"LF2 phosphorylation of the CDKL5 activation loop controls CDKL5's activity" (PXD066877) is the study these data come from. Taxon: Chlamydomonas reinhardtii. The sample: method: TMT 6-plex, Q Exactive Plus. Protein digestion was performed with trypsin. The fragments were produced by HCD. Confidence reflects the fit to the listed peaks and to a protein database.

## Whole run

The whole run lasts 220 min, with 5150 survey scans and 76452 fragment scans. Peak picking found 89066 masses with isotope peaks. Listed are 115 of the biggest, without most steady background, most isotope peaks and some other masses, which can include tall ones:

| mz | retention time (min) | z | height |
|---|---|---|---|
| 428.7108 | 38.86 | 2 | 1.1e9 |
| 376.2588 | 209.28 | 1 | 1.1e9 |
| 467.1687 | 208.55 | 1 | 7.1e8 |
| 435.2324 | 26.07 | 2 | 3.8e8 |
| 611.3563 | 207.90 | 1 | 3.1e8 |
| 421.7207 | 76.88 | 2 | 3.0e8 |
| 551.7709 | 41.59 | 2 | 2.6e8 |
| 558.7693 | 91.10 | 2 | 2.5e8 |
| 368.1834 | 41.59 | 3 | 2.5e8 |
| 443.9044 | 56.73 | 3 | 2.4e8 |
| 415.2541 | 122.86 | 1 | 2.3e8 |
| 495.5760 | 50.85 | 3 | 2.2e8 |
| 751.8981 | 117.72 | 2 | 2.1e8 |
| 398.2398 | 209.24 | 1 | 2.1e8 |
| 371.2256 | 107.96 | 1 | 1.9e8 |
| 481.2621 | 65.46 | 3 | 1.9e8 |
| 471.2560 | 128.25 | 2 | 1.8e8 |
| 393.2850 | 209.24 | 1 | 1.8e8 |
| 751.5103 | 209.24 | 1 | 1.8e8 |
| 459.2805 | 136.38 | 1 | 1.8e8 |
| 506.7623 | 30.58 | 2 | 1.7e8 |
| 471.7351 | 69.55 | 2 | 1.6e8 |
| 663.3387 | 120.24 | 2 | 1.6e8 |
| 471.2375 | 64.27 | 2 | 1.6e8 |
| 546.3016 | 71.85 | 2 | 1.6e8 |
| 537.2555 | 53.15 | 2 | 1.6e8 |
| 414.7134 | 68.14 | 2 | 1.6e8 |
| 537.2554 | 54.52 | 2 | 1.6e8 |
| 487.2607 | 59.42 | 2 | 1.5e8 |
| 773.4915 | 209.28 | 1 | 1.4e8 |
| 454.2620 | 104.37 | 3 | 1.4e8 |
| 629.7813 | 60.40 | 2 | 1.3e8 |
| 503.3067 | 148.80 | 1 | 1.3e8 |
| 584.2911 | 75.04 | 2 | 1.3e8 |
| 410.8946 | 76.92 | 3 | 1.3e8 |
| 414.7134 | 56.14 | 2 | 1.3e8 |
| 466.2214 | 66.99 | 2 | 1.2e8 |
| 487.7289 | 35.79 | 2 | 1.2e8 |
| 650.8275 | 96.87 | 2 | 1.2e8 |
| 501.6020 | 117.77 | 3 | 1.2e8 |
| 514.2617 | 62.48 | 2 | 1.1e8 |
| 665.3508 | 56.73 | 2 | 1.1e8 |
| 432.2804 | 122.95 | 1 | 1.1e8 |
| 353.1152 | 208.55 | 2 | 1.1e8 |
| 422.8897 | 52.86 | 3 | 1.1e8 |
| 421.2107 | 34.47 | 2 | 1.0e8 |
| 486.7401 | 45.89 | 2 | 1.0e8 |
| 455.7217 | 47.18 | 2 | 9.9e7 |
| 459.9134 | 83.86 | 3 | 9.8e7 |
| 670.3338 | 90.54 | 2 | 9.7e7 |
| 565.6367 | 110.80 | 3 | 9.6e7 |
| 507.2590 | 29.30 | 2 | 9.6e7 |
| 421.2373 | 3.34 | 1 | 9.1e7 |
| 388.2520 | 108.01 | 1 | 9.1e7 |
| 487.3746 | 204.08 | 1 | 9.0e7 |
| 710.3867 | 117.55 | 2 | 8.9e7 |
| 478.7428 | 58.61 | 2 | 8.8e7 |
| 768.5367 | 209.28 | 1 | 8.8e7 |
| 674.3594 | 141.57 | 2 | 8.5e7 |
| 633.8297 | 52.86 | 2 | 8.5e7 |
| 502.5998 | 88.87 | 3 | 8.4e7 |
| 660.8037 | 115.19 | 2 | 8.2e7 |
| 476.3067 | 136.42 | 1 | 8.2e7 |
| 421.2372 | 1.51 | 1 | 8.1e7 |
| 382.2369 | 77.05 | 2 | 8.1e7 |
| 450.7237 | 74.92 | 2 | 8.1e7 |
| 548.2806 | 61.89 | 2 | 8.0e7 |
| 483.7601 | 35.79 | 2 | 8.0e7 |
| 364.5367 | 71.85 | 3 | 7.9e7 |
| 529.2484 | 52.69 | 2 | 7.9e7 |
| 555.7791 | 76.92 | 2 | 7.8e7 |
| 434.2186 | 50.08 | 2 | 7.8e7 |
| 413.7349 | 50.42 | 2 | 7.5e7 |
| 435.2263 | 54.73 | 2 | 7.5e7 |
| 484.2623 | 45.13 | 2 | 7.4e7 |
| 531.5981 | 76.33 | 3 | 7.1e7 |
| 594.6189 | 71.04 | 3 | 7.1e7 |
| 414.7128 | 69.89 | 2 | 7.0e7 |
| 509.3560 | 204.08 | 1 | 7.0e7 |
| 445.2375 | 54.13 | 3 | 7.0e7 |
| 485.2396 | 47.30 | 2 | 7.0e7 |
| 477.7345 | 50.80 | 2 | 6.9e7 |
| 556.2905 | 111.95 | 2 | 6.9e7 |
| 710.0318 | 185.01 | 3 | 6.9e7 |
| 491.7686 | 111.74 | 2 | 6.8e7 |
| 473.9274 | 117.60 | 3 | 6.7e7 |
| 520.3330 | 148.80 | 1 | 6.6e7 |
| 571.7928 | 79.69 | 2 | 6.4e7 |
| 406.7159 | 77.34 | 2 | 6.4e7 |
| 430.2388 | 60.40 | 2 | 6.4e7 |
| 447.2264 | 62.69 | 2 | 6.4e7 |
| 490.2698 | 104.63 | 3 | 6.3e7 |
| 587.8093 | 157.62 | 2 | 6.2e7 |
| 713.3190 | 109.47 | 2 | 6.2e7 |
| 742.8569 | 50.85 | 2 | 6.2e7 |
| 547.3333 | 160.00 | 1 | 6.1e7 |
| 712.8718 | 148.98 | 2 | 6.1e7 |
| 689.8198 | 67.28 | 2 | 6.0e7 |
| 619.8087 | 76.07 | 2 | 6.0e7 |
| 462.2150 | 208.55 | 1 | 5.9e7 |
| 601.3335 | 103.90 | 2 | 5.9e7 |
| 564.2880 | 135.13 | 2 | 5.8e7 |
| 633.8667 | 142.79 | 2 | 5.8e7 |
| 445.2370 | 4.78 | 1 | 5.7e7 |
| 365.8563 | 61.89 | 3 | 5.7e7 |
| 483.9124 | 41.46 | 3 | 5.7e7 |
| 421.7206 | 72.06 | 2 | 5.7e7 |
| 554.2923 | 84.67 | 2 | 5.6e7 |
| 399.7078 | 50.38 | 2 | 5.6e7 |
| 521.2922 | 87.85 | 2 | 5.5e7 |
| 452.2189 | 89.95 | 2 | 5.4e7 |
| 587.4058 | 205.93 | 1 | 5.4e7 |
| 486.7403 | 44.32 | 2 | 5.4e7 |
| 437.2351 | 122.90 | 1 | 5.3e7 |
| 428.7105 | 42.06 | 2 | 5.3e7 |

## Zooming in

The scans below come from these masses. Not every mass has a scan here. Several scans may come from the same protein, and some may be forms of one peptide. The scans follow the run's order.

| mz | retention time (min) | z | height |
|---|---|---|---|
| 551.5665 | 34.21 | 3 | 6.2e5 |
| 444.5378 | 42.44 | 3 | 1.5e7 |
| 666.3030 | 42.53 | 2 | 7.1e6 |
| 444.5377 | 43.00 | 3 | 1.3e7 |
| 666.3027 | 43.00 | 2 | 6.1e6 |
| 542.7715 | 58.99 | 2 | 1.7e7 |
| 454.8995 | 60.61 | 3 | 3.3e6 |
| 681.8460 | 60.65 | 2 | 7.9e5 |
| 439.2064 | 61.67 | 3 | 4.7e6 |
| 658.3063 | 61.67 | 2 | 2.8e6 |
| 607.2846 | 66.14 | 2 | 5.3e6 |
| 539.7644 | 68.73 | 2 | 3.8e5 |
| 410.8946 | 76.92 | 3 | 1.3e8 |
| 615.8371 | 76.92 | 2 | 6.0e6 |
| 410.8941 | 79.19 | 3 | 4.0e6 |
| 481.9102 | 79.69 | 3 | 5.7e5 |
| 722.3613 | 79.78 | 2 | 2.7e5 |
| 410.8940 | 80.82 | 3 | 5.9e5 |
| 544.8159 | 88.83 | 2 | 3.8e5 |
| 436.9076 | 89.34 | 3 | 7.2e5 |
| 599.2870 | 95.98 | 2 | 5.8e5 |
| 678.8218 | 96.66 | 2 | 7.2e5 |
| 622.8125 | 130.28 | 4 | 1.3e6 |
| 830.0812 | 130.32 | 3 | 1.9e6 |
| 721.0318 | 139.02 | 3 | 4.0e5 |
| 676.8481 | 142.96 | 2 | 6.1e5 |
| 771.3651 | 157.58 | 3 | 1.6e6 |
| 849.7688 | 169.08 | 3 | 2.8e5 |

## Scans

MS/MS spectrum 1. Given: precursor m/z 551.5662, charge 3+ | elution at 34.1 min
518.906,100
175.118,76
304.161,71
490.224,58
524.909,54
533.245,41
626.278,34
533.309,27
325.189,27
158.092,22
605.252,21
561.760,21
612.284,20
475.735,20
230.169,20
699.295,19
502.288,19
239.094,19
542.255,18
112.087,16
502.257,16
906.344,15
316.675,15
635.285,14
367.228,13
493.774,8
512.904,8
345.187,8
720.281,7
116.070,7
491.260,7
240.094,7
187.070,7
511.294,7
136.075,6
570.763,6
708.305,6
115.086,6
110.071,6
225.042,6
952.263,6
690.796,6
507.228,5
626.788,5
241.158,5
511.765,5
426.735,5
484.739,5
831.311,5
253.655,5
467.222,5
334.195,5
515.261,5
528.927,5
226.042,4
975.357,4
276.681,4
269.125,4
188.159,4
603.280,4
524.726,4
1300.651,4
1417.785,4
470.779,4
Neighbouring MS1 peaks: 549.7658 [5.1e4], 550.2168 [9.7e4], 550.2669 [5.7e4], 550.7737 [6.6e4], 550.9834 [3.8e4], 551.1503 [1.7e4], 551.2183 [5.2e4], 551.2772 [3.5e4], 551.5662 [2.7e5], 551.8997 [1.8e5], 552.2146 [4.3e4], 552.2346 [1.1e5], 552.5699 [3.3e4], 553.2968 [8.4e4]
Fragment assignments:
y1 175.118
y2 304.161
y4 490.224
y5 605.252
y6 720.281
y8 906.344
b1 367.228
b7(2+) 524.726
y1-NH3 158.092
y7-H2O 831.311
y9-H3PO4 975.357
b2-NH3(2+) 253.655
b4-H3PO4(2+) 325.189
b7-H3PO4(2+) 475.735
b8-H3PO4(2+) 533.245
b9-H3PO4(2+) 561.760
b10-H3PO4(2+) 626.278
b11-H3PO4(2+) 690.796
precursor-H3PO4(3+) 518.906
internal GE 187.070
imm H 110.071
imm R-NH3 112.087
whole tag 230.169
Top hit: [TMT6plex]-HRGS[Phospho]GEDDGEER
Conf.: confident
From: Coiled-coil domain-containing protein 39 (CCDC39, A8IQE0)

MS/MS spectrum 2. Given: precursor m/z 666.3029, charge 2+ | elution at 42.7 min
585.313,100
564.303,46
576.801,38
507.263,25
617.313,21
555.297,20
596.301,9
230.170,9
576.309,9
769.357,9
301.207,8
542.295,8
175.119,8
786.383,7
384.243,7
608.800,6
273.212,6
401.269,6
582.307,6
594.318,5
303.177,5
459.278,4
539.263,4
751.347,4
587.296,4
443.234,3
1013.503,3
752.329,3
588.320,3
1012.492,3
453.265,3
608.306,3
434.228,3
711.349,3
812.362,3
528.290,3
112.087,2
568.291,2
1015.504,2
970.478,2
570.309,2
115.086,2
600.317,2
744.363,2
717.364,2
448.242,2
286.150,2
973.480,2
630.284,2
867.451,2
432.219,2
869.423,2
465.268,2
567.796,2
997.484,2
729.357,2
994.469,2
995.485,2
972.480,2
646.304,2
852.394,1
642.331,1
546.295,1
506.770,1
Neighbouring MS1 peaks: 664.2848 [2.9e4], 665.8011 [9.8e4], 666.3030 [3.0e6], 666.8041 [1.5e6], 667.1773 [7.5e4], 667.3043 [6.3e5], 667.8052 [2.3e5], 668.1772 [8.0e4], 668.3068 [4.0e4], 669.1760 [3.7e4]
Fragment assignments:
y1 175.119
y2 303.177
y3 459.278
y4 588.320
y5 717.364
b1 301.207
b2 448.242
y2-NH3 286.150
y4-H2O 570.309
y6-H3PO4 786.383
b2-CH4SO 384.243
b4-H3PO4 646.304
a1 273.212
precursor-H3PO4(2+) 617.313
imm R-NH3 112.087
whole tag 230.170
Top hit: [TMT6plex]-AM[Oxidation]S[Phospho]EERQR
Conf.: confident
From: WW domain-containing protein (CHLRE_06g278234v5, A0A2K3DP80)

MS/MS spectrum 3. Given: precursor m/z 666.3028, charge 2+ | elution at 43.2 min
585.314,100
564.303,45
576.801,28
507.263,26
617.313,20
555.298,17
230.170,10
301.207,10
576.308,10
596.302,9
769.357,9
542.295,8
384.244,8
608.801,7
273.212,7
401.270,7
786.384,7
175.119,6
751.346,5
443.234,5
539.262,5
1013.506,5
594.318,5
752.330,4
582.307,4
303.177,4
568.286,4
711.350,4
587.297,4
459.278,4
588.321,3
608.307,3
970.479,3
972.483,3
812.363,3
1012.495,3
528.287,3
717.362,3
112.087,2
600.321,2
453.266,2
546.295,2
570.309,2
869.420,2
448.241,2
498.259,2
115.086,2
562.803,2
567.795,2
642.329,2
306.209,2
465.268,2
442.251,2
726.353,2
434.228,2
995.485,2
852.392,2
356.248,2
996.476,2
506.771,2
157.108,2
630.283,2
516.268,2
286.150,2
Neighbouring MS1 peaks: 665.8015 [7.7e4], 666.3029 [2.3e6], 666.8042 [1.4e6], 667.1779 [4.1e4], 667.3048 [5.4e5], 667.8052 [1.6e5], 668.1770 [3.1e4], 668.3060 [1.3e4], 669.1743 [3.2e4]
The same precursor as scan 2. Shared peaks include that scan's b1, b2, y1, y2, y3, y4 and y5.
Fragment assignments:
y1 175.119
y2 303.177
y3 459.278
y4 588.321
y5 717.362
b1 301.207
b2 448.241
y1-H2O 157.108
y2-NH3 286.150
y3-NH3 442.251
y4-H2O 570.309
y6-H3PO4 786.384
b2-CH4SO 384.244
a1 273.212
precursor-H3PO4(2+) 617.313
imm R-NH3 112.087
whole tag 230.170
Top hit: [TMT6plex]-AM[Oxidation]S[Phospho]EERQR
Conf.: confident
From: WW domain-containing protein (CHLRE_06g278234v5, A0A2K3DP80)

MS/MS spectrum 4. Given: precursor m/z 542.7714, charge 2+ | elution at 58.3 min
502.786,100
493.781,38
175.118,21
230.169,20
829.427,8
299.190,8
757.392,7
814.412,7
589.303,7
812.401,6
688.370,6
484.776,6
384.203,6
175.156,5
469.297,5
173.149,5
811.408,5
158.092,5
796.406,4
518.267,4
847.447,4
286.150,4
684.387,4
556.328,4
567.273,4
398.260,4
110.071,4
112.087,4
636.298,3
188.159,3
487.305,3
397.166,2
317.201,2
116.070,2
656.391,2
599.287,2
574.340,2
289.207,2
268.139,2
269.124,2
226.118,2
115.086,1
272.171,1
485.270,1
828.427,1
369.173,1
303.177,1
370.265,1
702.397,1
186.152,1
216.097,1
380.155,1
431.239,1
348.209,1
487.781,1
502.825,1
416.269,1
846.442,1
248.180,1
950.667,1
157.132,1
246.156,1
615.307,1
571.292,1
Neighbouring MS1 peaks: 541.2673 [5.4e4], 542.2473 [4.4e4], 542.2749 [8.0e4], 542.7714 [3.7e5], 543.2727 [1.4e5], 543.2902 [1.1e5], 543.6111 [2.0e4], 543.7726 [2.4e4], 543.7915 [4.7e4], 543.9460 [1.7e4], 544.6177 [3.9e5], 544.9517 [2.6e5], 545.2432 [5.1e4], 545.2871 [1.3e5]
Fragment assignments:
y1 175.118
y2 303.177
y3 431.239
y4 518.267
y5 589.303
y6 688.370
b1 397.166
b3 567.273
y1-NH3 158.092
y2-NH3 286.150
y5-H2O 571.292
b2-H3PO4 398.260
b3-H3PO4 469.297
b4-H3PO4 556.328
b4-H2O 636.298
b5-H3PO4 684.387
a1 369.173
precursor-H3PO4(2+) 493.781
imm R-NH3 112.087
whole tag 230.169
Top hit: [TMT6plex]-S[Phospho]VASQQR
Conf.: fairly confident
From: Coiled-coil domain-containing protein 39 (CCDC39, A8IQE0)

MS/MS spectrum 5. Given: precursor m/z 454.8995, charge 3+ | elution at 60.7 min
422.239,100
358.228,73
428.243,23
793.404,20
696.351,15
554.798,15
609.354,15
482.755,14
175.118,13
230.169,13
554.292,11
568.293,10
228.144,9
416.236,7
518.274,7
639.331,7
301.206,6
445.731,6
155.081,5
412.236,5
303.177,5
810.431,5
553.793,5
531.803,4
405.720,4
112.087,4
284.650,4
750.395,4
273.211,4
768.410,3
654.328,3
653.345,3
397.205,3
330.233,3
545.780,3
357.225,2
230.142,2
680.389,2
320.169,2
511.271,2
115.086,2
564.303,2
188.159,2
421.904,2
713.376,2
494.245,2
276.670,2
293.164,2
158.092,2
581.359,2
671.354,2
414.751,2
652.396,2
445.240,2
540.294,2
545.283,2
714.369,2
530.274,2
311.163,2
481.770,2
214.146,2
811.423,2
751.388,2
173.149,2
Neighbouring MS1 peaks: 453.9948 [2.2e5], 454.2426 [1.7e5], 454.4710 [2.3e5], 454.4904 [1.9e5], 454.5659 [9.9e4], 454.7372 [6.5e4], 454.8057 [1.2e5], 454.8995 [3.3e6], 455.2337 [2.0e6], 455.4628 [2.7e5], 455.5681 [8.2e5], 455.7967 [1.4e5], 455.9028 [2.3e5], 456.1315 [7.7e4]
Fragment assignments:
y1 175.118
y3 303.177
y4(2+) 230.142
b1 301.206
b2 358.228
b5 609.354
b6 680.389
y1-NH3 158.092
y2-H2O 228.144
y6-H3PO4(2+) 293.164
y8-H3PO4 713.376
y9-H3PO4 810.431
y9-H3PO4(2+) 405.720
y11-H3PO4(2+) 482.755
b9-H3PO4(2+) 481.770
a1 273.211
a2 330.233
a5 581.359
a6 652.396
precursor-H3PO4(3+) 422.239
internal GP 155.081
imm R-NH3 112.087
whole tag 230.169
Top hit: [TMT6plex]-AGPPGAGS[Phospho]RGAR
Conf.: confident
From: WW domain-containing protein (CHLRE_06g278234v5, A0A2K3DP80)

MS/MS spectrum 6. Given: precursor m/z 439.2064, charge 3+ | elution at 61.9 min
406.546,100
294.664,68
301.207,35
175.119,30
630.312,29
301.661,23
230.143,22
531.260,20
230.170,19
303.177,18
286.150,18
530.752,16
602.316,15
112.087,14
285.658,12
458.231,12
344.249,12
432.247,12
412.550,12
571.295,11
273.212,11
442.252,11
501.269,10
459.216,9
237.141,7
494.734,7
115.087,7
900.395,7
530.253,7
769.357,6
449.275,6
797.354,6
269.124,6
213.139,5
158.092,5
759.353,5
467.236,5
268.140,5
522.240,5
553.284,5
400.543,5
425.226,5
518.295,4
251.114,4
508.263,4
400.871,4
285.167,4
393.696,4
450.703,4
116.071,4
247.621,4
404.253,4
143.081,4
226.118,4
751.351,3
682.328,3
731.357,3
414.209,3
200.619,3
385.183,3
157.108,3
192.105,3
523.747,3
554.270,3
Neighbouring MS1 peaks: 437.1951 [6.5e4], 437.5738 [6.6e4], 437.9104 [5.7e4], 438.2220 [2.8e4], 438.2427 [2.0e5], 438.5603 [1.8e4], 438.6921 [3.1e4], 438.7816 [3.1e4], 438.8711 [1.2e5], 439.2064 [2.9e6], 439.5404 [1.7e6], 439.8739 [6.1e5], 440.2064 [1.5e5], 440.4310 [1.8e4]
Against scan 3, the neutral mass is about 15.99 Da lighter. Recurring here: scan 3's b1, y1 and y2. Moved by the same mass: that scan's b2 to 432.247.
Fragment assignments:
y1 175.119
y2 303.177
y3(2+) 230.143
y4(2+) 294.664
b1 301.207
b2 432.247
y1-H2O 157.108
y1-NH3 158.092
y2-H2O 285.167
y2-NH3 286.150
y3-NH3 442.252
y4-NH3 571.295
y4-H2O(2+) 285.658
y6-H3PO4(2+) 393.696
y7-H3PO4(2+) 459.216
b3-H3PO4 501.269
b4-H3PO4 630.312
b5-H3PO4 759.353
b6-H3PO4(2+) 458.231
a1 273.212
a2 404.253
precursor-H3PO4(3+) 406.546
internal ERQ 414.209
imm R-NH3 112.087
whole tag 230.170
Top hit: [TMT6plex]-AMS[Phospho]EERQR
Conf.: confident
From: WW domain-containing protein (CHLRE_06g278234v5, A0A2K3DP80)

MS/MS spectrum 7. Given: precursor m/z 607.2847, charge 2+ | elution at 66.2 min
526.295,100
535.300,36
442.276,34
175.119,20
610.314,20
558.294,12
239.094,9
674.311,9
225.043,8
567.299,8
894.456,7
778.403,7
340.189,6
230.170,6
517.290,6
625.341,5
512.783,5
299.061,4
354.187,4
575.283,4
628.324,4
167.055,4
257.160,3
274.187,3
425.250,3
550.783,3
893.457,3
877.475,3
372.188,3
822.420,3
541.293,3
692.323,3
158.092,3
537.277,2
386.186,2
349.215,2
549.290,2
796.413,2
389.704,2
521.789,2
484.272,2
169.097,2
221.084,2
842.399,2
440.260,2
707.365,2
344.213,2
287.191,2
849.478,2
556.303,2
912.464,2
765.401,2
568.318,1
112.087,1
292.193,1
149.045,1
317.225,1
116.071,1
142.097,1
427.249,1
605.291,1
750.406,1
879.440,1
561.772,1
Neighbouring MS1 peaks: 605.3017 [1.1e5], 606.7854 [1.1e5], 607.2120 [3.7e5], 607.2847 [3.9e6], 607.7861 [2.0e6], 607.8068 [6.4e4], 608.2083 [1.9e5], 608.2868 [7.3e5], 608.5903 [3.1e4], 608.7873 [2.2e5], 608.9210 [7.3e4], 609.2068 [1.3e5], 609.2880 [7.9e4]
Fragment assignments:
y1 175.119
y2 274.187
y4 442.276
b1 287.191
b2 344.213
b5 605.291
y1-NH3 158.092
y2-NH3 257.160
y4-NH3 425.250
y6-H3PO4 568.318
y7-H3PO4 625.341
b3-CH4SO 427.249
b4-CH4SO 484.272
b5-CH4SO 541.293
b6-H3PO4 674.311
b8-H3PO4 842.399
precursor-H3PO4(2+) 558.294
precursor-CH4SO(2+) 575.283
imm R-NH3 112.087
whole tag 230.170
Top hit: [TMT6plex]-GGM[Oxidation]GGS[Phospho]PAVR
Conf.: confident
From: Coiled-coil domain-containing protein 39 (CCDC39, A8IQE0)

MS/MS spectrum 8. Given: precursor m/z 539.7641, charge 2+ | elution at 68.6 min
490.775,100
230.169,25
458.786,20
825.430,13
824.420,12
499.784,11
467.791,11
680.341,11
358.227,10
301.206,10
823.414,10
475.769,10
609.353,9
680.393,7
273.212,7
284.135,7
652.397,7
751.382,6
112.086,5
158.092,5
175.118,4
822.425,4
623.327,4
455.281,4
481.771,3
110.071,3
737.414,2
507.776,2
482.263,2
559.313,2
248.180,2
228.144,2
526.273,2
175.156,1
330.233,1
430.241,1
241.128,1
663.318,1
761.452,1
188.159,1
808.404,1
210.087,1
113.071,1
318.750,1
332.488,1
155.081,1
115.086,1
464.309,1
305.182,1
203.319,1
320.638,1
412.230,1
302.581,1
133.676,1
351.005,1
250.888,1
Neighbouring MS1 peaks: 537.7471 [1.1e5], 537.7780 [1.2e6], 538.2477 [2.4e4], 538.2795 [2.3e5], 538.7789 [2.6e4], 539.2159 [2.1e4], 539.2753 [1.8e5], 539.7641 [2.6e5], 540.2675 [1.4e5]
Compared with scan 5, the neutral mass is about 284.16 Da lighter. The peaks in common include that scan's b1, b2, b5, b6 and y1.
Fragment assignments:
y1 175.118
b1 301.206
b2 358.227
b3 455.281
b5 609.353
b6 680.393
b7 737.414
y1-NH3 158.092
y6-H3PO4 526.273
y7-H3PO4 623.327
y8-H3PO4 680.341
a1 273.212
a2 330.233
a6 652.397
precursor-H3PO4(2+) 490.775
internal GP 155.081
imm R-NH3 112.086
whole tag 230.169
Top hit: [TMT6plex]-AGPPGAGS[Phospho]R
Conf.: leaning
From: WW domain-containing protein (CHLRE_06g278234v5, A0A2K3DP80), if the peptide is right

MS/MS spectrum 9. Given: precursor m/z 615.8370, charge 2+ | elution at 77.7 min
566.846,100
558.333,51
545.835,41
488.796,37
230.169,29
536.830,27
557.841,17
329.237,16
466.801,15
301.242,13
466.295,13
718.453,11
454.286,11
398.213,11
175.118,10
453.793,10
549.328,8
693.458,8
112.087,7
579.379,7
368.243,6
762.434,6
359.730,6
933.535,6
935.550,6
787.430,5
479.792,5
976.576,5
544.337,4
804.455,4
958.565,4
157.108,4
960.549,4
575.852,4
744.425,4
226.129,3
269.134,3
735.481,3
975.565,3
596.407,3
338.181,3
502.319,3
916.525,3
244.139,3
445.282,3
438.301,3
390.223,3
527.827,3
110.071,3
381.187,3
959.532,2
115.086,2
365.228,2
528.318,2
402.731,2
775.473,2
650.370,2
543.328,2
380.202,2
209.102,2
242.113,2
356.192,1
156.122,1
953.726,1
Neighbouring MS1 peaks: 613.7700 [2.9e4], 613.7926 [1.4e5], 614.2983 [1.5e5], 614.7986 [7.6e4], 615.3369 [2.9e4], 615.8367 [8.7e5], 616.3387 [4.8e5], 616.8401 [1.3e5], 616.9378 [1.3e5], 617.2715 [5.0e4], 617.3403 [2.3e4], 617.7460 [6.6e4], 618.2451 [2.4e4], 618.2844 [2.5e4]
Fragment assignments:
y1 175.118
b1 329.237
b2 466.295
b3 579.379
b4 735.481
b4(2+) 368.243
b6(2+) 445.282
y1-H2O 157.108
y2-H3PO4 244.139
y4-H3PO4 398.213
y7-H3PO4 804.455
y7-H3PO4(2+) 402.731
b4-NH3 718.453
b4-NH3(2+) 359.730
b7-H3PO4(2+) 479.792
a1 301.242
a2 438.301
precursor-H3PO4(2+) 566.846
imm H 110.071
imm R-NH3 112.087
whole tag 230.169
Top hit: [TMT6plex]-VHLRPGS[Phospho]R
Conf.: confident
From: WW domain-containing protein (CHLRE_06g278234v5, A0A2K3DP80)

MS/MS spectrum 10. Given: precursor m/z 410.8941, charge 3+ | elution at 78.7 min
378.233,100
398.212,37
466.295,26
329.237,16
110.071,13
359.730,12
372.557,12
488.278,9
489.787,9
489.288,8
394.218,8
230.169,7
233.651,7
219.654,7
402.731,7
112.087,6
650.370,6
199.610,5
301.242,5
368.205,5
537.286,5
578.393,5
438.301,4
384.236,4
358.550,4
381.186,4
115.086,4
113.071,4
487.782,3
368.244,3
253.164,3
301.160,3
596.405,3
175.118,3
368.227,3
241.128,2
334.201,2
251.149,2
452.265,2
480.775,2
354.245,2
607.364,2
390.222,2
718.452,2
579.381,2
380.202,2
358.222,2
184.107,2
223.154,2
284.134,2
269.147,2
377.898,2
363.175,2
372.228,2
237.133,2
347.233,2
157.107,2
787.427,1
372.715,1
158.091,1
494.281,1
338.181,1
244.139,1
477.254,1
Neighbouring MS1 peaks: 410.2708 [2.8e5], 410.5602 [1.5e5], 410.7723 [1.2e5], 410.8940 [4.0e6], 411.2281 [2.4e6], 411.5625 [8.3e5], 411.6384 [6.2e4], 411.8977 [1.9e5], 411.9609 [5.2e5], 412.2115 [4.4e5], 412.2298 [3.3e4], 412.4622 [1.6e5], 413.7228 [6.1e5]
Same neutral mass as scan 9, in a different charge state. Recurring here: that scan's b1, b2, b3, b4(2+) and y1.
Fragment assignments:
y1 175.118
b1 329.237
b2 466.295
b2(2+) 233.651
b3 579.381
b4(2+) 368.244
y1-H2O 157.107
y1-NH3 158.091
y2-H3PO4 244.139
y3-H3PO4 301.160
y4-H3PO4 398.212
y4-H3PO4(2+) 199.610
y6-H3PO4(2+) 334.201
y7-H3PO4(2+) 402.731
b4-NH3 718.452
b4-NH3(2+) 359.730
a1 301.242
a2 438.301
precursor-H3PO4(3+) 378.233
internal HL-CO 223.154
internal HL 251.149
imm H 110.071
imm R-NH3 112.087
whole tag 230.169
Top hit: [TMT6plex]-VHLRPGS[Phospho]R
Conf.: confident
From: WW domain-containing protein (CHLRE_06g278234v5, A0A2K3DP80)

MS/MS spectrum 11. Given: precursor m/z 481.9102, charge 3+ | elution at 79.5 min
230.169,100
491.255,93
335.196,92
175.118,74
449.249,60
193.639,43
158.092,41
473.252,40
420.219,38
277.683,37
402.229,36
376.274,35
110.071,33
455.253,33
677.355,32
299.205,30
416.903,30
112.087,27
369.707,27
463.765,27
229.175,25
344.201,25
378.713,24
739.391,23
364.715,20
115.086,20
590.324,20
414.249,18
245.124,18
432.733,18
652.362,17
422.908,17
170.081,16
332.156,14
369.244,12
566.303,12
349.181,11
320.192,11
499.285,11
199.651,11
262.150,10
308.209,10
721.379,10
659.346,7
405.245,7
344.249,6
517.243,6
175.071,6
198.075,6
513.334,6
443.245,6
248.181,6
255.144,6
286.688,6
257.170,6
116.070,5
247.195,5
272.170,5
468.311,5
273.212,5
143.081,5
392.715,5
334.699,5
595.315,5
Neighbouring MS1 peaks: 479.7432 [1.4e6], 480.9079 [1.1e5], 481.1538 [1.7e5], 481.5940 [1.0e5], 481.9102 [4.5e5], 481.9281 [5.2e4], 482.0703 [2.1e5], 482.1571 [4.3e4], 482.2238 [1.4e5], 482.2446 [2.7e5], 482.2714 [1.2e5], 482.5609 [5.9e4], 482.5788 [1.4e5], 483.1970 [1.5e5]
Fragment assignments:
y1 175.118
y2 262.150
y3 349.181
y4 420.219
y5 491.255
y6 590.324
y7 677.355
b1(2+) 193.639
y1-NH3 158.092
y2-NH3 245.124
y3-NH3 332.156
y7-H2O 659.346
b2-NH3 468.311
b3-H3PO4(2+) 277.683
b4-H3PO4(2+) 335.196
b5-H3PO4(2+) 378.713
b7-H3PO4(2+) 463.765
b8-H3PO4(2+) 499.285
precursor-H3PO4(3+) 449.249
internal AA-CO 115.086
internal AA 143.081
internal SS 175.071
imm R-NH3 112.087
whole tag 230.169
Top hit: [TMT6plex]-RVS[Phospho]DSVAASSR
Conf.: fairly confident
From: Uncharacterized protein (CHLRE_16g669050v5, A0A2K3CUC4)

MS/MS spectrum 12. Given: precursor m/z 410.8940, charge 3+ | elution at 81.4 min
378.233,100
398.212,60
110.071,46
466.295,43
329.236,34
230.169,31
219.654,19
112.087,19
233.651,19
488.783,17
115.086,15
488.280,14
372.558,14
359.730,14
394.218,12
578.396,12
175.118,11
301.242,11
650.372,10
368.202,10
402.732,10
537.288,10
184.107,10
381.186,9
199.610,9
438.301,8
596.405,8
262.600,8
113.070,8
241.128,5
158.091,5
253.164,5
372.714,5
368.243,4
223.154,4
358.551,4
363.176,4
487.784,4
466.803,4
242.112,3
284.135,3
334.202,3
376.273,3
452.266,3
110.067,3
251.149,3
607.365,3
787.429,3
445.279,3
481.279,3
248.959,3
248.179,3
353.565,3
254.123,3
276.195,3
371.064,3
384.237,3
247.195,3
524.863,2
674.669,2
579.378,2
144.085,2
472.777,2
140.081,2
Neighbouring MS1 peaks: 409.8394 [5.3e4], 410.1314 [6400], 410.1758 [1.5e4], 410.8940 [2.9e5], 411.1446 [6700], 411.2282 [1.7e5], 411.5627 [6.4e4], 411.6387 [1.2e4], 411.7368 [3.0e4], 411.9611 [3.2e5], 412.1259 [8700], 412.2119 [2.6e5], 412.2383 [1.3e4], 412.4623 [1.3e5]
The same precursor as scan 10, but 3 min later. The peaks in common include scan 10's b1, b2, b2(2+), b3, b4(2+) and y1.
Fragment assignments:
y1 175.118
b1 329.236
b2 466.295
b2(2+) 233.651
b3 579.378
b4(2+) 368.243
b6(2+) 445.279
y1-NH3 158.091
y4-H3PO4 398.212
y4-H3PO4(2+) 199.610
y6-H3PO4(2+) 334.202
y7-H3PO4(2+) 402.732
b4-NH3(2+) 359.730
a1 301.242
a2 438.301
precursor-H3PO4(3+) 378.233
internal HL-CO 223.154
internal HL 251.149
imm H 110.071
imm R-NH3 112.087
whole tag 230.169
Top hit: [TMT6plex]-VHLRPGS[Phospho]R
Conf.: confident
From: WW domain-containing protein (CHLRE_06g278234v5, A0A2K3DP80)

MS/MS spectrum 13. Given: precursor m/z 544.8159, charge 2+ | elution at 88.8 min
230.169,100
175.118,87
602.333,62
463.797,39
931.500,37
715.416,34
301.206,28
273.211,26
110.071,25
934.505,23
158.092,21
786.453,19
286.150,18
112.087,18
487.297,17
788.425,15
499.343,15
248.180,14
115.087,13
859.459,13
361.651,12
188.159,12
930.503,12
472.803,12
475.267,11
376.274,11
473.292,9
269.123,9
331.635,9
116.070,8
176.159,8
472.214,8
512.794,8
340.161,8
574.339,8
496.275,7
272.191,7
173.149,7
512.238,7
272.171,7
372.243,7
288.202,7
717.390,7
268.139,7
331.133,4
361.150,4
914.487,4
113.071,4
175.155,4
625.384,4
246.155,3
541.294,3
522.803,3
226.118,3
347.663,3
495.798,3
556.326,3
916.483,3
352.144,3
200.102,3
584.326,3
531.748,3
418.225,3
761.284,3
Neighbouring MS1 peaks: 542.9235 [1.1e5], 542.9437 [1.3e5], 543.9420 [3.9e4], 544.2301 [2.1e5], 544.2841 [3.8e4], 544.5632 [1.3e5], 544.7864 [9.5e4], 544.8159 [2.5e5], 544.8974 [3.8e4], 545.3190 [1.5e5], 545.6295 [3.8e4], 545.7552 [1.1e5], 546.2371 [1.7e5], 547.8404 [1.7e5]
Fragment assignments:
y1 175.118
y4 487.297
y6 717.390
y7 788.425
b1 301.206
b2 372.243
b3 473.292
b4 602.333
b5 715.416
b6 786.453
y1-NH3 158.092
y2-NH3 286.150
b4-H2O 584.326
a1 273.211
a4 574.339
imm R-NH3 112.087
whole tag 230.169
Top hit: [TMT6plex]-AATELAQR
Conf.: confident
From: Coiled-coil domain-containing protein 39 (CCDC39, A8IQE0)

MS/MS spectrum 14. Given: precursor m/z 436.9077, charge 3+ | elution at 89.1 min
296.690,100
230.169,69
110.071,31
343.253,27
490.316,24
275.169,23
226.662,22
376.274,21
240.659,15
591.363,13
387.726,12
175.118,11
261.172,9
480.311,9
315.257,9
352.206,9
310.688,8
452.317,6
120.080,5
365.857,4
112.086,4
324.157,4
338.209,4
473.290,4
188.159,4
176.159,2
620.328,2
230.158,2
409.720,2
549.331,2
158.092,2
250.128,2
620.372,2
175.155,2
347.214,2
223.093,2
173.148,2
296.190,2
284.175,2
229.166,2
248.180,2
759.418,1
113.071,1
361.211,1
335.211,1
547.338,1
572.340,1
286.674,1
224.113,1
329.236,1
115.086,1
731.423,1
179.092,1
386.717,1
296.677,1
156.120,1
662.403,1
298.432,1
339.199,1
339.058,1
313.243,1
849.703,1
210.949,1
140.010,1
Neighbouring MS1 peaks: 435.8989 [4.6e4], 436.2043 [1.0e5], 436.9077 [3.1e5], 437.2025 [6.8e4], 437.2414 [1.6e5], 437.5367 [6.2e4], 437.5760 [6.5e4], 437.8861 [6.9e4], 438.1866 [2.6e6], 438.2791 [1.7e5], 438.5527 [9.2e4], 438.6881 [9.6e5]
Fragment assignments:
y1 376.274
y2 490.316
y3 591.363
y4 662.403
b1 343.253
b2 480.311
b2(2+) 240.659
b3(2+) 324.157
y2-NH3 473.290
y5-H3PO4 731.423
b3-H3PO4 549.331
b3-H3PO4(2+) 275.169
b4-H3PO4 620.372
b4-H3PO4(2+) 310.688
b5-H3PO4(2+) 361.211
a1 315.257
a2 452.317
imm H 110.071
whole tag 230.169
Top hit: [TMT6plex]-LHS[Phospho]ATNK[TMT6plex]
Conf.: confident
From: Ion transport domain-containing protein (CHLRE_03g153950v5, A0A2K3DVV6)

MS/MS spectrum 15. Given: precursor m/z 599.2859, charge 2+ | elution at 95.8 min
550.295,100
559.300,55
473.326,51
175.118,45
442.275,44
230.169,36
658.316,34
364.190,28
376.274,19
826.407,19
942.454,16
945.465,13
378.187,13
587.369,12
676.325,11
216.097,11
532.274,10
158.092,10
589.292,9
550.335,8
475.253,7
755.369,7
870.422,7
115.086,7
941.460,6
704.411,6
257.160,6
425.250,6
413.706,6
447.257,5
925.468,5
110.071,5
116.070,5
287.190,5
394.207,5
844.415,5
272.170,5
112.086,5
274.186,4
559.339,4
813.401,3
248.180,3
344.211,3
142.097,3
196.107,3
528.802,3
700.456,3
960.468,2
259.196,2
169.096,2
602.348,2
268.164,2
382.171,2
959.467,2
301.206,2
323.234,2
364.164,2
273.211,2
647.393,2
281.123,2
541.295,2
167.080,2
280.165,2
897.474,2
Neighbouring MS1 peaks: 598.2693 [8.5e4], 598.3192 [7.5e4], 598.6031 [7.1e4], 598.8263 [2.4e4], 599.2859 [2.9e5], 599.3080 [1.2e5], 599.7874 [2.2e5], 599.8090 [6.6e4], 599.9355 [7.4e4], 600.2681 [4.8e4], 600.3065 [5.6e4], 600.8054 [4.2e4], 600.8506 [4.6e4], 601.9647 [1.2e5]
Against scan 7, this peptide measures about 16.00 Da lighter. The peaks in common include scan 7's b1, b2, y1, y2 and y4. Shifted by that mass: that scan's b5 to 589.292.
Fragment assignments:
y1 175.118
y2 274.186
y4 442.275
b1 287.190
b2 344.211
b3 475.253
b4 532.274
b5 589.292
y1-NH3 158.092
y2-NH3 257.160
y4-NH3 425.250
y9-H3PO4 813.401
b6-H3PO4 658.316
b7-H3PO4 755.369
b8-H3PO4 826.407
b9-H3PO4 925.468
a1 259.196
a3 447.257
precursor-H3PO4(2+) 550.295
internal PA 169.096
internal PAV 268.164
imm R-NH3 112.086
whole tag 230.169
Top hit: [TMT6plex]-GGMGGS[Phospho]PAVR
Conf.: confident
From: Coiled-coil domain-containing protein 39 (CCDC39, A8IQE0)

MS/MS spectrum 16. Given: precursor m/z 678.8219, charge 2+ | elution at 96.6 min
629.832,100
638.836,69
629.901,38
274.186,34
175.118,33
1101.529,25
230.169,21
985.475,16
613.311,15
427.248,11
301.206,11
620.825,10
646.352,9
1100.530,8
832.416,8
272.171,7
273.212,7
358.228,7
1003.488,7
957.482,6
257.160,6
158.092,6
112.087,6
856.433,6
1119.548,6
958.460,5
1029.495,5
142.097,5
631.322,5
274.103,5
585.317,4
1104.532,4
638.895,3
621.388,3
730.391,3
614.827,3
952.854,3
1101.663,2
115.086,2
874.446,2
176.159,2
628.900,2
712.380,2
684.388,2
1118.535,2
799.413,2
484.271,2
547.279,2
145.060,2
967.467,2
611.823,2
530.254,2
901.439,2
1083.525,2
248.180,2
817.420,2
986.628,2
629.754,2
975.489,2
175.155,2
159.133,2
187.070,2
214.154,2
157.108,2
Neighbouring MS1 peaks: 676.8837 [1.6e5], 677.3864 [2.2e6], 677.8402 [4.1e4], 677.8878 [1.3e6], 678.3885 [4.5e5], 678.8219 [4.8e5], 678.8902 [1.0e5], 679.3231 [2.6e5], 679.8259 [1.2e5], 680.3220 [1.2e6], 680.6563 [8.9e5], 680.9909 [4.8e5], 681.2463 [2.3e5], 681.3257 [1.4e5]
Fragment assignments:
y1 175.118
y2 274.186
y5 547.279
y6 646.352
y8 832.416
b1 301.206
b2 358.228
y1-H2O 157.108
y1-NH3 158.092
y2-NH3 257.160
y5-NH3 530.254
y9-H3PO4 901.439
y10-H3PO4 958.460
b3-H3PO4 427.248
b4-H3PO4 484.271
b5-H3PO4 613.311
b6-H3PO4 712.380
b7-H3PO4 799.413
b8-H3PO4 856.433
b9-H3PO4 985.475
a1 273.212
precursor-H3PO4(2+) 629.832
internal SG 145.060
internal GE 187.070
internal SGE 274.103
imm R-NH3 112.087
whole tag 230.169
Top hit: [TMT6plex]-AGS[Phospho]GEVSGEVR
Conf.: confident
From: Ion transport domain-containing protein (CHLRE_03g153950v5, A0A2K3DVV6)

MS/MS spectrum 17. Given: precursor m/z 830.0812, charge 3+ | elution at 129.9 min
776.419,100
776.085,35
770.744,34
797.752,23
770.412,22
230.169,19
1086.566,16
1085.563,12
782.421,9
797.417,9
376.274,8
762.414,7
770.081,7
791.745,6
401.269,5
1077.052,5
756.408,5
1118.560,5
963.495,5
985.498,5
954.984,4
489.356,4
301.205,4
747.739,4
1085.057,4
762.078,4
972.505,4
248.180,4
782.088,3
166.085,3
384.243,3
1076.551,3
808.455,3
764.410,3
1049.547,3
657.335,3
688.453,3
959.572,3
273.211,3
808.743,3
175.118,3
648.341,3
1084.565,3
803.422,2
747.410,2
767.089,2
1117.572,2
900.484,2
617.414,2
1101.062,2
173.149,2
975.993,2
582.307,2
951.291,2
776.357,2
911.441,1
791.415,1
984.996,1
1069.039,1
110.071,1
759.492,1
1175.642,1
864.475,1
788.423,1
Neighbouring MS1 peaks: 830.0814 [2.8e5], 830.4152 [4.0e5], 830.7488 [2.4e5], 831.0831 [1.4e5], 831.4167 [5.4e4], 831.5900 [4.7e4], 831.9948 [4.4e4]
Fragment assignments:
y1 376.274
y2 489.356
y3 617.414
y4 688.453
y5 759.492
y7 959.572
y9 1175.642
y12(2+) 808.455
b1 301.205
b2-CH4SO 384.243
a1 273.211
precursor-H3PO4(3+) 797.417
precursor-CH4SO(3+) 808.743
whole tag 230.169
precursor-H3PO4(3+)+i 797.752
Top hit: [TMT6plex]-AM[Oxidation]S[Phospho]EERQRSEEAAAQLK[TMT6plex]
Conf.: fairly confident
From: WW domain-containing protein (CHLRE_06g278234v5, A0A2K3DP80)

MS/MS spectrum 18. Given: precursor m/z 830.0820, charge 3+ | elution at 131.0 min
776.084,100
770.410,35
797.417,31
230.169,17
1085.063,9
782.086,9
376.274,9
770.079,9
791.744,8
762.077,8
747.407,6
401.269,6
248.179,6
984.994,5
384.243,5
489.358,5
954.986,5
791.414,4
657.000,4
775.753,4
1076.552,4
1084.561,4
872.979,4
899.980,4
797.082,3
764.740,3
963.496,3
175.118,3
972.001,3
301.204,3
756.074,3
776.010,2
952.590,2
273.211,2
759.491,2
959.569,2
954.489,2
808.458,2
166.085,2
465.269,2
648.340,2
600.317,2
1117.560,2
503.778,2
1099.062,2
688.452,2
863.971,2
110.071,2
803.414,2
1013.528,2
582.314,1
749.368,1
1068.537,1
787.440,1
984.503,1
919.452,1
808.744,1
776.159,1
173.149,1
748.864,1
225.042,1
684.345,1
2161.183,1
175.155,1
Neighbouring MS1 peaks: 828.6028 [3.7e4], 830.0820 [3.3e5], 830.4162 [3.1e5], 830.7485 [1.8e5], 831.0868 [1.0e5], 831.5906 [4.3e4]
Same precursor as scan 17. The peaks in common include scan 17's b1, y1, y2, y4, y5, y7 and y12(2+).
Fragment assignments:
y1 376.274
y2 489.358
y4 688.452
y5 759.491
y7 959.569
y12(2+) 808.458
y13(2+) 872.979
b1 301.204
y13-H2O(2+) 863.971
y15-H3PO4(2+) 972.001
b2-CH4SO 384.243
a1 273.211
precursor-H3PO4(3+) 797.417
precursor-CH4SO(3+) 808.744
whole tag 230.169
Top hit: [TMT6plex]-AM[Oxidation]S[Phospho]EERQRSEEAAAQLK[TMT6plex]
Conf.: leaning
Competing matches: [TMT6plex]-AM[Oxidation]SEERQRS[Phospho]EEAAAQLK[TMT6plex] [doubtful]
Positional isomers that this scan does not fully resolve.
From: WW domain-containing protein (CHLRE_06g278234v5, A0A2K3DP80)

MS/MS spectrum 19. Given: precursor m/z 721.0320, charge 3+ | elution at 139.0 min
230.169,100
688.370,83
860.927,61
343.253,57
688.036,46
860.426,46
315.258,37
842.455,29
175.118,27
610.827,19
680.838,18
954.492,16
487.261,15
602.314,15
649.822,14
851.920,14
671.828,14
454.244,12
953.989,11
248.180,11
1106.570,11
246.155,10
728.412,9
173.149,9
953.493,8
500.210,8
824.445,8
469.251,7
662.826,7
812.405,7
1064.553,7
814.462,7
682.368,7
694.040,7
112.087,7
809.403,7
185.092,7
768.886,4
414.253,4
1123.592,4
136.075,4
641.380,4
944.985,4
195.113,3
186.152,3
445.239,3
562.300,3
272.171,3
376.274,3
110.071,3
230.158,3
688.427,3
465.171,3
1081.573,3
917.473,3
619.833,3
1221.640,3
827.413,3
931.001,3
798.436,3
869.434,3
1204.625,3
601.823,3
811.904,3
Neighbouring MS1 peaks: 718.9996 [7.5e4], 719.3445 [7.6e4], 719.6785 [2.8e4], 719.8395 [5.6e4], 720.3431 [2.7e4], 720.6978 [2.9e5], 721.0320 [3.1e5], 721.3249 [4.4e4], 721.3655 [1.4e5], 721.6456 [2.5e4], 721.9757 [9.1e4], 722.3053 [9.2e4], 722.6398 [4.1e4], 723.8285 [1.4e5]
Fragment assignments:
y1 175.118
y2 246.155
y5 487.261
b1 343.253
b5 641.380
b6 728.412
b7 842.455
y5-H2O 469.251
y9-NH3 827.413
y12-H3PO4 1123.592
y12-H3PO4(2+) 562.300
y13-H3PO4(2+) 610.827
y18-H3PO4(2+) 811.904
y19-H3PO4(2+) 860.426
b7-H2O 824.445
a1 315.258
a7 814.462
precursor-H3PO4(3+) 688.036
internal PSGGSN 500.210
imm R-NH3 112.087
whole tag 230.169
precursor-H3PO4(3+)+i 688.370
y18-H3PO4(2+)+i 812.405
y19-H3PO4(2+)+i 860.927
Top hit: [TMT6plex]-LPSGGSNPPS[Phospho]LGGSRPGSAR isolated at M+1
Conf.: leaning
Competing matches: [TMT6plex]-LPSGGSNPPSLGGS[Phospho]RPGSAR isolated at M+1 [doubtful]
Positional isomers that this scan does not fully resolve.
From: Coiled-coil domain-containing protein 39 (CCDC39, A8IQE0)

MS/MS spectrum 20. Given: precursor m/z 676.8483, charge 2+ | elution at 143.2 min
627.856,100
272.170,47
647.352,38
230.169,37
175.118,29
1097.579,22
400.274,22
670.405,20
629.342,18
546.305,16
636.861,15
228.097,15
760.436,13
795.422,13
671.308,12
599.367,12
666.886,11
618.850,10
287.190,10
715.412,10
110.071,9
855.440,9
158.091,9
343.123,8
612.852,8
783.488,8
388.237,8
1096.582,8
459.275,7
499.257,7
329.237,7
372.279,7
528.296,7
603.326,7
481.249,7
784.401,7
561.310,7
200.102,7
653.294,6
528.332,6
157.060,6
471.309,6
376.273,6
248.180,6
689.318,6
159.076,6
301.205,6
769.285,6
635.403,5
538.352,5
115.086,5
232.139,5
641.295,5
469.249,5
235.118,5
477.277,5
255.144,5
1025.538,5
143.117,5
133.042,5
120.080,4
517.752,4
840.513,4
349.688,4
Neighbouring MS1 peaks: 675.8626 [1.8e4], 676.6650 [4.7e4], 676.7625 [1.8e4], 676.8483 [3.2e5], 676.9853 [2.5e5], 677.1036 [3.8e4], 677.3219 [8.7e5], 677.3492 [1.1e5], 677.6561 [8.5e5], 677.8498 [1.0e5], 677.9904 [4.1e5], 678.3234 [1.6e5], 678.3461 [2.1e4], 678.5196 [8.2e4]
Fragment assignments:
y1 175.118
y2 232.139
b1 287.190
b2 400.274
b3 471.309
b4 528.332
b5 599.367
b6 670.405
b7 783.488
b8 840.513
y1-NH3 158.091
y10-H3PO4 784.401
y11-H3PO4 855.440
a2 372.279
precursor-H3PO4(2+) 627.856
internal AGA 200.102
whole tag 230.169
Top hit: [TMT6plex]-GLAGAALGGGS[Phospho]GR
Conf.: confident
From: Ion transport domain-containing protein (CHLRE_03g153950v5, A0A2K3DVV6)

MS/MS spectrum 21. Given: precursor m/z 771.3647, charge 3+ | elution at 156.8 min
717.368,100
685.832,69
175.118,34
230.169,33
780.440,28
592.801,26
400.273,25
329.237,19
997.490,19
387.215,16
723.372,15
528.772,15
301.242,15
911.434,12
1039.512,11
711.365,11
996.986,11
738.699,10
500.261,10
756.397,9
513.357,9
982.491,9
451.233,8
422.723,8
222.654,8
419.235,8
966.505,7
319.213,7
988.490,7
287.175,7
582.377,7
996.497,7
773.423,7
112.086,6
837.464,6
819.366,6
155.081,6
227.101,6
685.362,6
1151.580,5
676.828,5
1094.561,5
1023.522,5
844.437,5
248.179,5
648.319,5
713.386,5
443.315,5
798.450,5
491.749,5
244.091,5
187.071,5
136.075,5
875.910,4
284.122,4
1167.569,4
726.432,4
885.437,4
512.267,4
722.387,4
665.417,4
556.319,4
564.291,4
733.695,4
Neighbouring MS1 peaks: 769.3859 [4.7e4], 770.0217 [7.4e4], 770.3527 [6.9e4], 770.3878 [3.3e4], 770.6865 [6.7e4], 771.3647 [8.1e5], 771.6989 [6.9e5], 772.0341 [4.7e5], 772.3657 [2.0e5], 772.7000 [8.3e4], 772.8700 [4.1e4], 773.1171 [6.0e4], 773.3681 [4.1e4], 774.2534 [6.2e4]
Fragment assignments:
y1 175.118
y3(2+) 222.654
y4(2+) 287.175
y6 773.423
y6(2+) 387.215
y8(2+) 500.261
y9(2+) 528.772
y10(2+) 564.291
y11(2+) 592.801
y13(2+) 685.832
b1 329.237
b2 400.273
b3 513.357
y4-NH3 556.319
y5-NH3 685.362
y6-NH3 756.397
y7-NH3 885.437
y8-NH3 982.491
y8-NH3(2+) 491.749
y9-NH3 1039.512
y11-NH3 1167.569
y12-H2O(2+) 648.319
y13-H2O(2+) 676.828
b4-H3PO4 582.377
b6-H3PO4 844.437
a1 301.242
precursor-H3PO4(3+) 738.699
internal GP 155.081
internal GE 187.071
internal PE 227.101
internal GEG 244.091
internal GPE 284.122
imm R-NH3 112.086
whole tag 230.169
Top hit: [TMT6plex]-VALS[Phospho]M[Oxidation]DGEGAGPEAEELRR
Conf.: confident
From: WW domain-containing protein (CHLRE_06g278234v5, A0A2K3DP80)

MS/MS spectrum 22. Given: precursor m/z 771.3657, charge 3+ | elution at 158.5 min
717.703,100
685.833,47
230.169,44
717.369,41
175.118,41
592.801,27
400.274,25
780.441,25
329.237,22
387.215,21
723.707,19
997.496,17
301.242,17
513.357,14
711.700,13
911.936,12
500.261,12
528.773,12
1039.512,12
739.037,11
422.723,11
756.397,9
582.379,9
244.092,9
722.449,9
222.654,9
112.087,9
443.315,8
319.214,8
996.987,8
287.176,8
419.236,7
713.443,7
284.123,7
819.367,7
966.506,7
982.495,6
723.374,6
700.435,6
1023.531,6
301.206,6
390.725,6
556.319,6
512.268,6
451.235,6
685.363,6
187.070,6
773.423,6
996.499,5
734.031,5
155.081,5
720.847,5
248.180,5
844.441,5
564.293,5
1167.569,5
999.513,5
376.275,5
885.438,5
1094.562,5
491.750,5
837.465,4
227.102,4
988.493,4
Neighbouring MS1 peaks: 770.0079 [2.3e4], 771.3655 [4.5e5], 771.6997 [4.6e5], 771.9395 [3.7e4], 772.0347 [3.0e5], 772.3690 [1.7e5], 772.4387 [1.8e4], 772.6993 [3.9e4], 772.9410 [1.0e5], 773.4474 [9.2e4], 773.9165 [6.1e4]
Same precursor as scan 21, but 2 min later. Shared peaks include that scan's y4(2+), y6, y6(2+), y8(2+), y9(2+), y10(2+), y11(2+) and y13(2+).
Fragment assignments:
y1 175.118
y3(2+) 222.654
y4(2+) 287.176
y6 773.423
y6(2+) 387.215
y8 999.513
y8(2+) 500.261
y9(2+) 528.773
y10(2+) 564.293
y11(2+) 592.801
y13(2+) 685.833
b1 329.237
b2 400.274
b3 513.357
y4-NH3 556.319
y5-NH3 685.363
y6-NH3 756.397
y7-NH3 885.438
y8-NH3 982.495
y8-NH3(2+) 491.750
y9-NH3 1039.512
y11-NH3 1167.569
b4-H3PO4 582.379
b6-H3PO4 844.441
a1 301.242
internal GP 155.081
internal GE 187.070
internal PE 227.102
internal GEG 244.092
internal GPE 284.123
imm R-NH3 112.087
whole tag 230.169
Top hit: [TMT6plex]-VALS[Phospho]M[Oxidation]DGEGAGPEAEELRR
Conf.: confident
From: WW domain-containing protein (CHLRE_06g278234v5, A0A2K3DP80)

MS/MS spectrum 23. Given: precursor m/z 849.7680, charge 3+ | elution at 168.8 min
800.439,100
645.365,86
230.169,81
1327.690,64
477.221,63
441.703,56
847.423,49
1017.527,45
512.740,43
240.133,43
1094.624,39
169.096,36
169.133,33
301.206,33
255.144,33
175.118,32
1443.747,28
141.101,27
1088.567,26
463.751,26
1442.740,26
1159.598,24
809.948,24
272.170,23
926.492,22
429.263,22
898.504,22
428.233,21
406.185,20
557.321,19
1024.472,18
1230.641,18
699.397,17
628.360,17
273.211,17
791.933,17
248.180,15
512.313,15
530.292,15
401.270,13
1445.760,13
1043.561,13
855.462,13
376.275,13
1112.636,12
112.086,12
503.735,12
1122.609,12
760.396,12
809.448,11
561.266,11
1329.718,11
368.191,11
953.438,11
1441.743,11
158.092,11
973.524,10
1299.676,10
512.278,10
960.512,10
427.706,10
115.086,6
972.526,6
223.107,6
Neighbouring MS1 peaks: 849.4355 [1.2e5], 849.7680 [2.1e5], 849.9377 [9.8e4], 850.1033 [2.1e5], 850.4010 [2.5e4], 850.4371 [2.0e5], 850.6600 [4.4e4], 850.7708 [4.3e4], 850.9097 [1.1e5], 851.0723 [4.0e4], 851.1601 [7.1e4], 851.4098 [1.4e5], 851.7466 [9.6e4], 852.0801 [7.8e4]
Fragment assignments:
y1 175.118
y7 645.365
y8 760.396
y9 847.423
y10 960.512
y11 1017.527
y12 1088.567
y13 1159.598
y14 1230.641
y15 1327.690
b6(2+) 406.185
b7(2+) 441.703
b8 953.438
b8(2+) 477.221
b9 1024.472
b9(2+) 512.740
b10(2+) 561.266
y1-NH3 158.092
b3-H2O 512.313
b8-H3PO4 855.462
b8-H3PO4(2+) 428.233
b9-H3PO4 926.492
b9-H3PO4(2+) 463.751
b9-H2O(2+) 503.735
b10-H3PO4(2+) 512.278
b11-H3PO4 1122.609
internal AP-CO 141.101
internal AP 169.096
internal AAP 240.133
internal PAAAG 368.191
imm R-NH3 112.086
whole tag 230.169
Top hit: [TMT6plex]-RGSGS[Phospho]GAAAPVPAAAGISDSGGVLGR
Conf.: tentative
Competing matches: [TMT6plex]-RGS[Phospho]GSGAAAPVPAAAGISDSGGVLGR [tentative]
Positional isomers that this scan does not fully resolve.
From: Uncharacterized protein (CHLRE_16g669050v5, A0A2K3CUC4)

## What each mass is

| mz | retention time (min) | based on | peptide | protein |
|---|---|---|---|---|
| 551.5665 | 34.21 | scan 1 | [TMT6plex]-HRGS[Phospho]GEDDGEER | CCDC39 |
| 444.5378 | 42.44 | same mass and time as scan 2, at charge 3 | [TMT6plex]-AM[Oxidation]S[Phospho]EERQR | WW domain-containing protein (A0A2K3DP80) |
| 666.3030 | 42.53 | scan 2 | [TMT6plex]-AM[Oxidation]S[Phospho]EERQR | WW domain-containing protein (A0A2K3DP80) |
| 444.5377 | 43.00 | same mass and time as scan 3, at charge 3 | [TMT6plex]-AM[Oxidation]S[Phospho]EERQR | WW domain-containing protein (A0A2K3DP80) |
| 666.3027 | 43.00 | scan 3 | [TMT6plex]-AM[Oxidation]S[Phospho]EERQR | WW domain-containing protein (A0A2K3DP80) |
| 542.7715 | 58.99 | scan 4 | [TMT6plex]-S[Phospho]VASQQR | CCDC39 |
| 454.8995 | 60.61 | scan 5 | [TMT6plex]-AGPPGAGS[Phospho]RGAR | WW domain-containing protein (A0A2K3DP80) |
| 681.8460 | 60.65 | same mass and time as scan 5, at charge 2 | [TMT6plex]-AGPPGAGS[Phospho]RGAR | WW domain-containing protein (A0A2K3DP80) |
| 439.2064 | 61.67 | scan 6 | [TMT6plex]-AMS[Phospho]EERQR | WW domain-containing protein (A0A2K3DP80) |
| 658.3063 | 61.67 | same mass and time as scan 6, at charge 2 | [TMT6plex]-AMS[Phospho]EERQR | WW domain-containing protein (A0A2K3DP80) |
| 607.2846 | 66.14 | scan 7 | [TMT6plex]-GGM[Oxidation]GGS[Phospho]PAVR | CCDC39 |
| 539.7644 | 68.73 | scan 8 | [TMT6plex]-AGPPGAGS[Phospho]R (uncertain) | WW domain-containing protein (A0A2K3DP80), if the peptide is right |
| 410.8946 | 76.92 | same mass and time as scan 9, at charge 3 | [TMT6plex]-VHLRPGS[Phospho]R | WW domain-containing protein (A0A2K3DP80) |
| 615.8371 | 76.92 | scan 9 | [TMT6plex]-VHLRPGS[Phospho]R | WW domain-containing protein (A0A2K3DP80) |
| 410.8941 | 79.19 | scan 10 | [TMT6plex]-VHLRPGS[Phospho]R | WW domain-containing protein (A0A2K3DP80) |
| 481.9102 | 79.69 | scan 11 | [TMT6plex]-RVS[Phospho]DSVAASSR | Uncharacterized protein (A0A2K3CUC4) |
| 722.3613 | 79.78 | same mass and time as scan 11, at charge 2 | [TMT6plex]-RVS[Phospho]DSVAASSR | Uncharacterized protein (A0A2K3CUC4) |
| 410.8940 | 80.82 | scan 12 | [TMT6plex]-VHLRPGS[Phospho]R | WW domain-containing protein (A0A2K3DP80) |
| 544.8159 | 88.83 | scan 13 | [TMT6plex]-AATELAQR | CCDC39 |
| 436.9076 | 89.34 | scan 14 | [TMT6plex]-LHS[Phospho]ATNK[TMT6plex] | Ion transport domain-containing protein (A0A2K3DVV6) |
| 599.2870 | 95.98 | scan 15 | [TMT6plex]-GGMGGS[Phospho]PAVR | CCDC39 |
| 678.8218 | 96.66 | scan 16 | [TMT6plex]-AGS[Phospho]GEVSGEVR | Ion transport domain-containing protein (A0A2K3DVV6) |
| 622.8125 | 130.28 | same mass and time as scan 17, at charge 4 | [TMT6plex]-AM[Oxidation]S[Phospho]EERQRSEEAAAQLK[TMT6plex] | WW domain-containing protein (A0A2K3DP80) |
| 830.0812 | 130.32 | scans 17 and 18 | [TMT6plex]-AM[Oxidation]S[Phospho]EERQRSEEAAAQLK[TMT6plex] | WW domain-containing protein (A0A2K3DP80) |
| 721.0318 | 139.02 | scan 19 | [TMT6plex]-LPSGGSNPPS[Phospho]LGGSRPGSAR isolated at M+1 (site uncertain) | CCDC39 |
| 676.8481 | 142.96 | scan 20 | [TMT6plex]-GLAGAALGGGS[Phospho]GR | Ion transport domain-containing protein (A0A2K3DVV6) |
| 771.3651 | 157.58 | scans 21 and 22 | [TMT6plex]-VALS[Phospho]M[Oxidation]DGEGAGPEAEELRR | WW domain-containing protein (A0A2K3DP80) |
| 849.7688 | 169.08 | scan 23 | [TMT6plex]-RGSGS[Phospho]GAAAPVPAAAGISDSGGVLGR (site uncertain) | Uncharacterized protein (A0A2K3CUC4) |

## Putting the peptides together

- Scans 1, 4, 7, 13, 15 and 19: 5 peptides of Coiled-coil domain-containing protein 39 (CCDC39, A8IQE0). These scans cover residues 331-338, 628-639, 840-859 and 872-888 of its 894 residues.
- Scans 2, 3, 5, 6, 9, 10, 12, 17, 18, 21 and 22: 5 peptides of WW domain-containing protein (CHLRE_06g278234v5, A0A2K3DP80). These scans cover residues 423-434, 577-584, 588-606 and 614-630 of its 1079 residues. Scan 8 may belong here too.
- Scans 11 and 23: 2 peptides of Uncharacterized protein (CHLRE_16g669050v5, A0A2K3CUC4). These scans cover residues 1106-1142 of its 1142 residues.
- Scans 14, 16 and 20: 3 peptides of Ion transport domain-containing protein (CHLRE_03g153950v5, A0A2K3DVV6). These scans cover residues 352-362, 1007-1019 and 1053-1059 of its 1425 residues.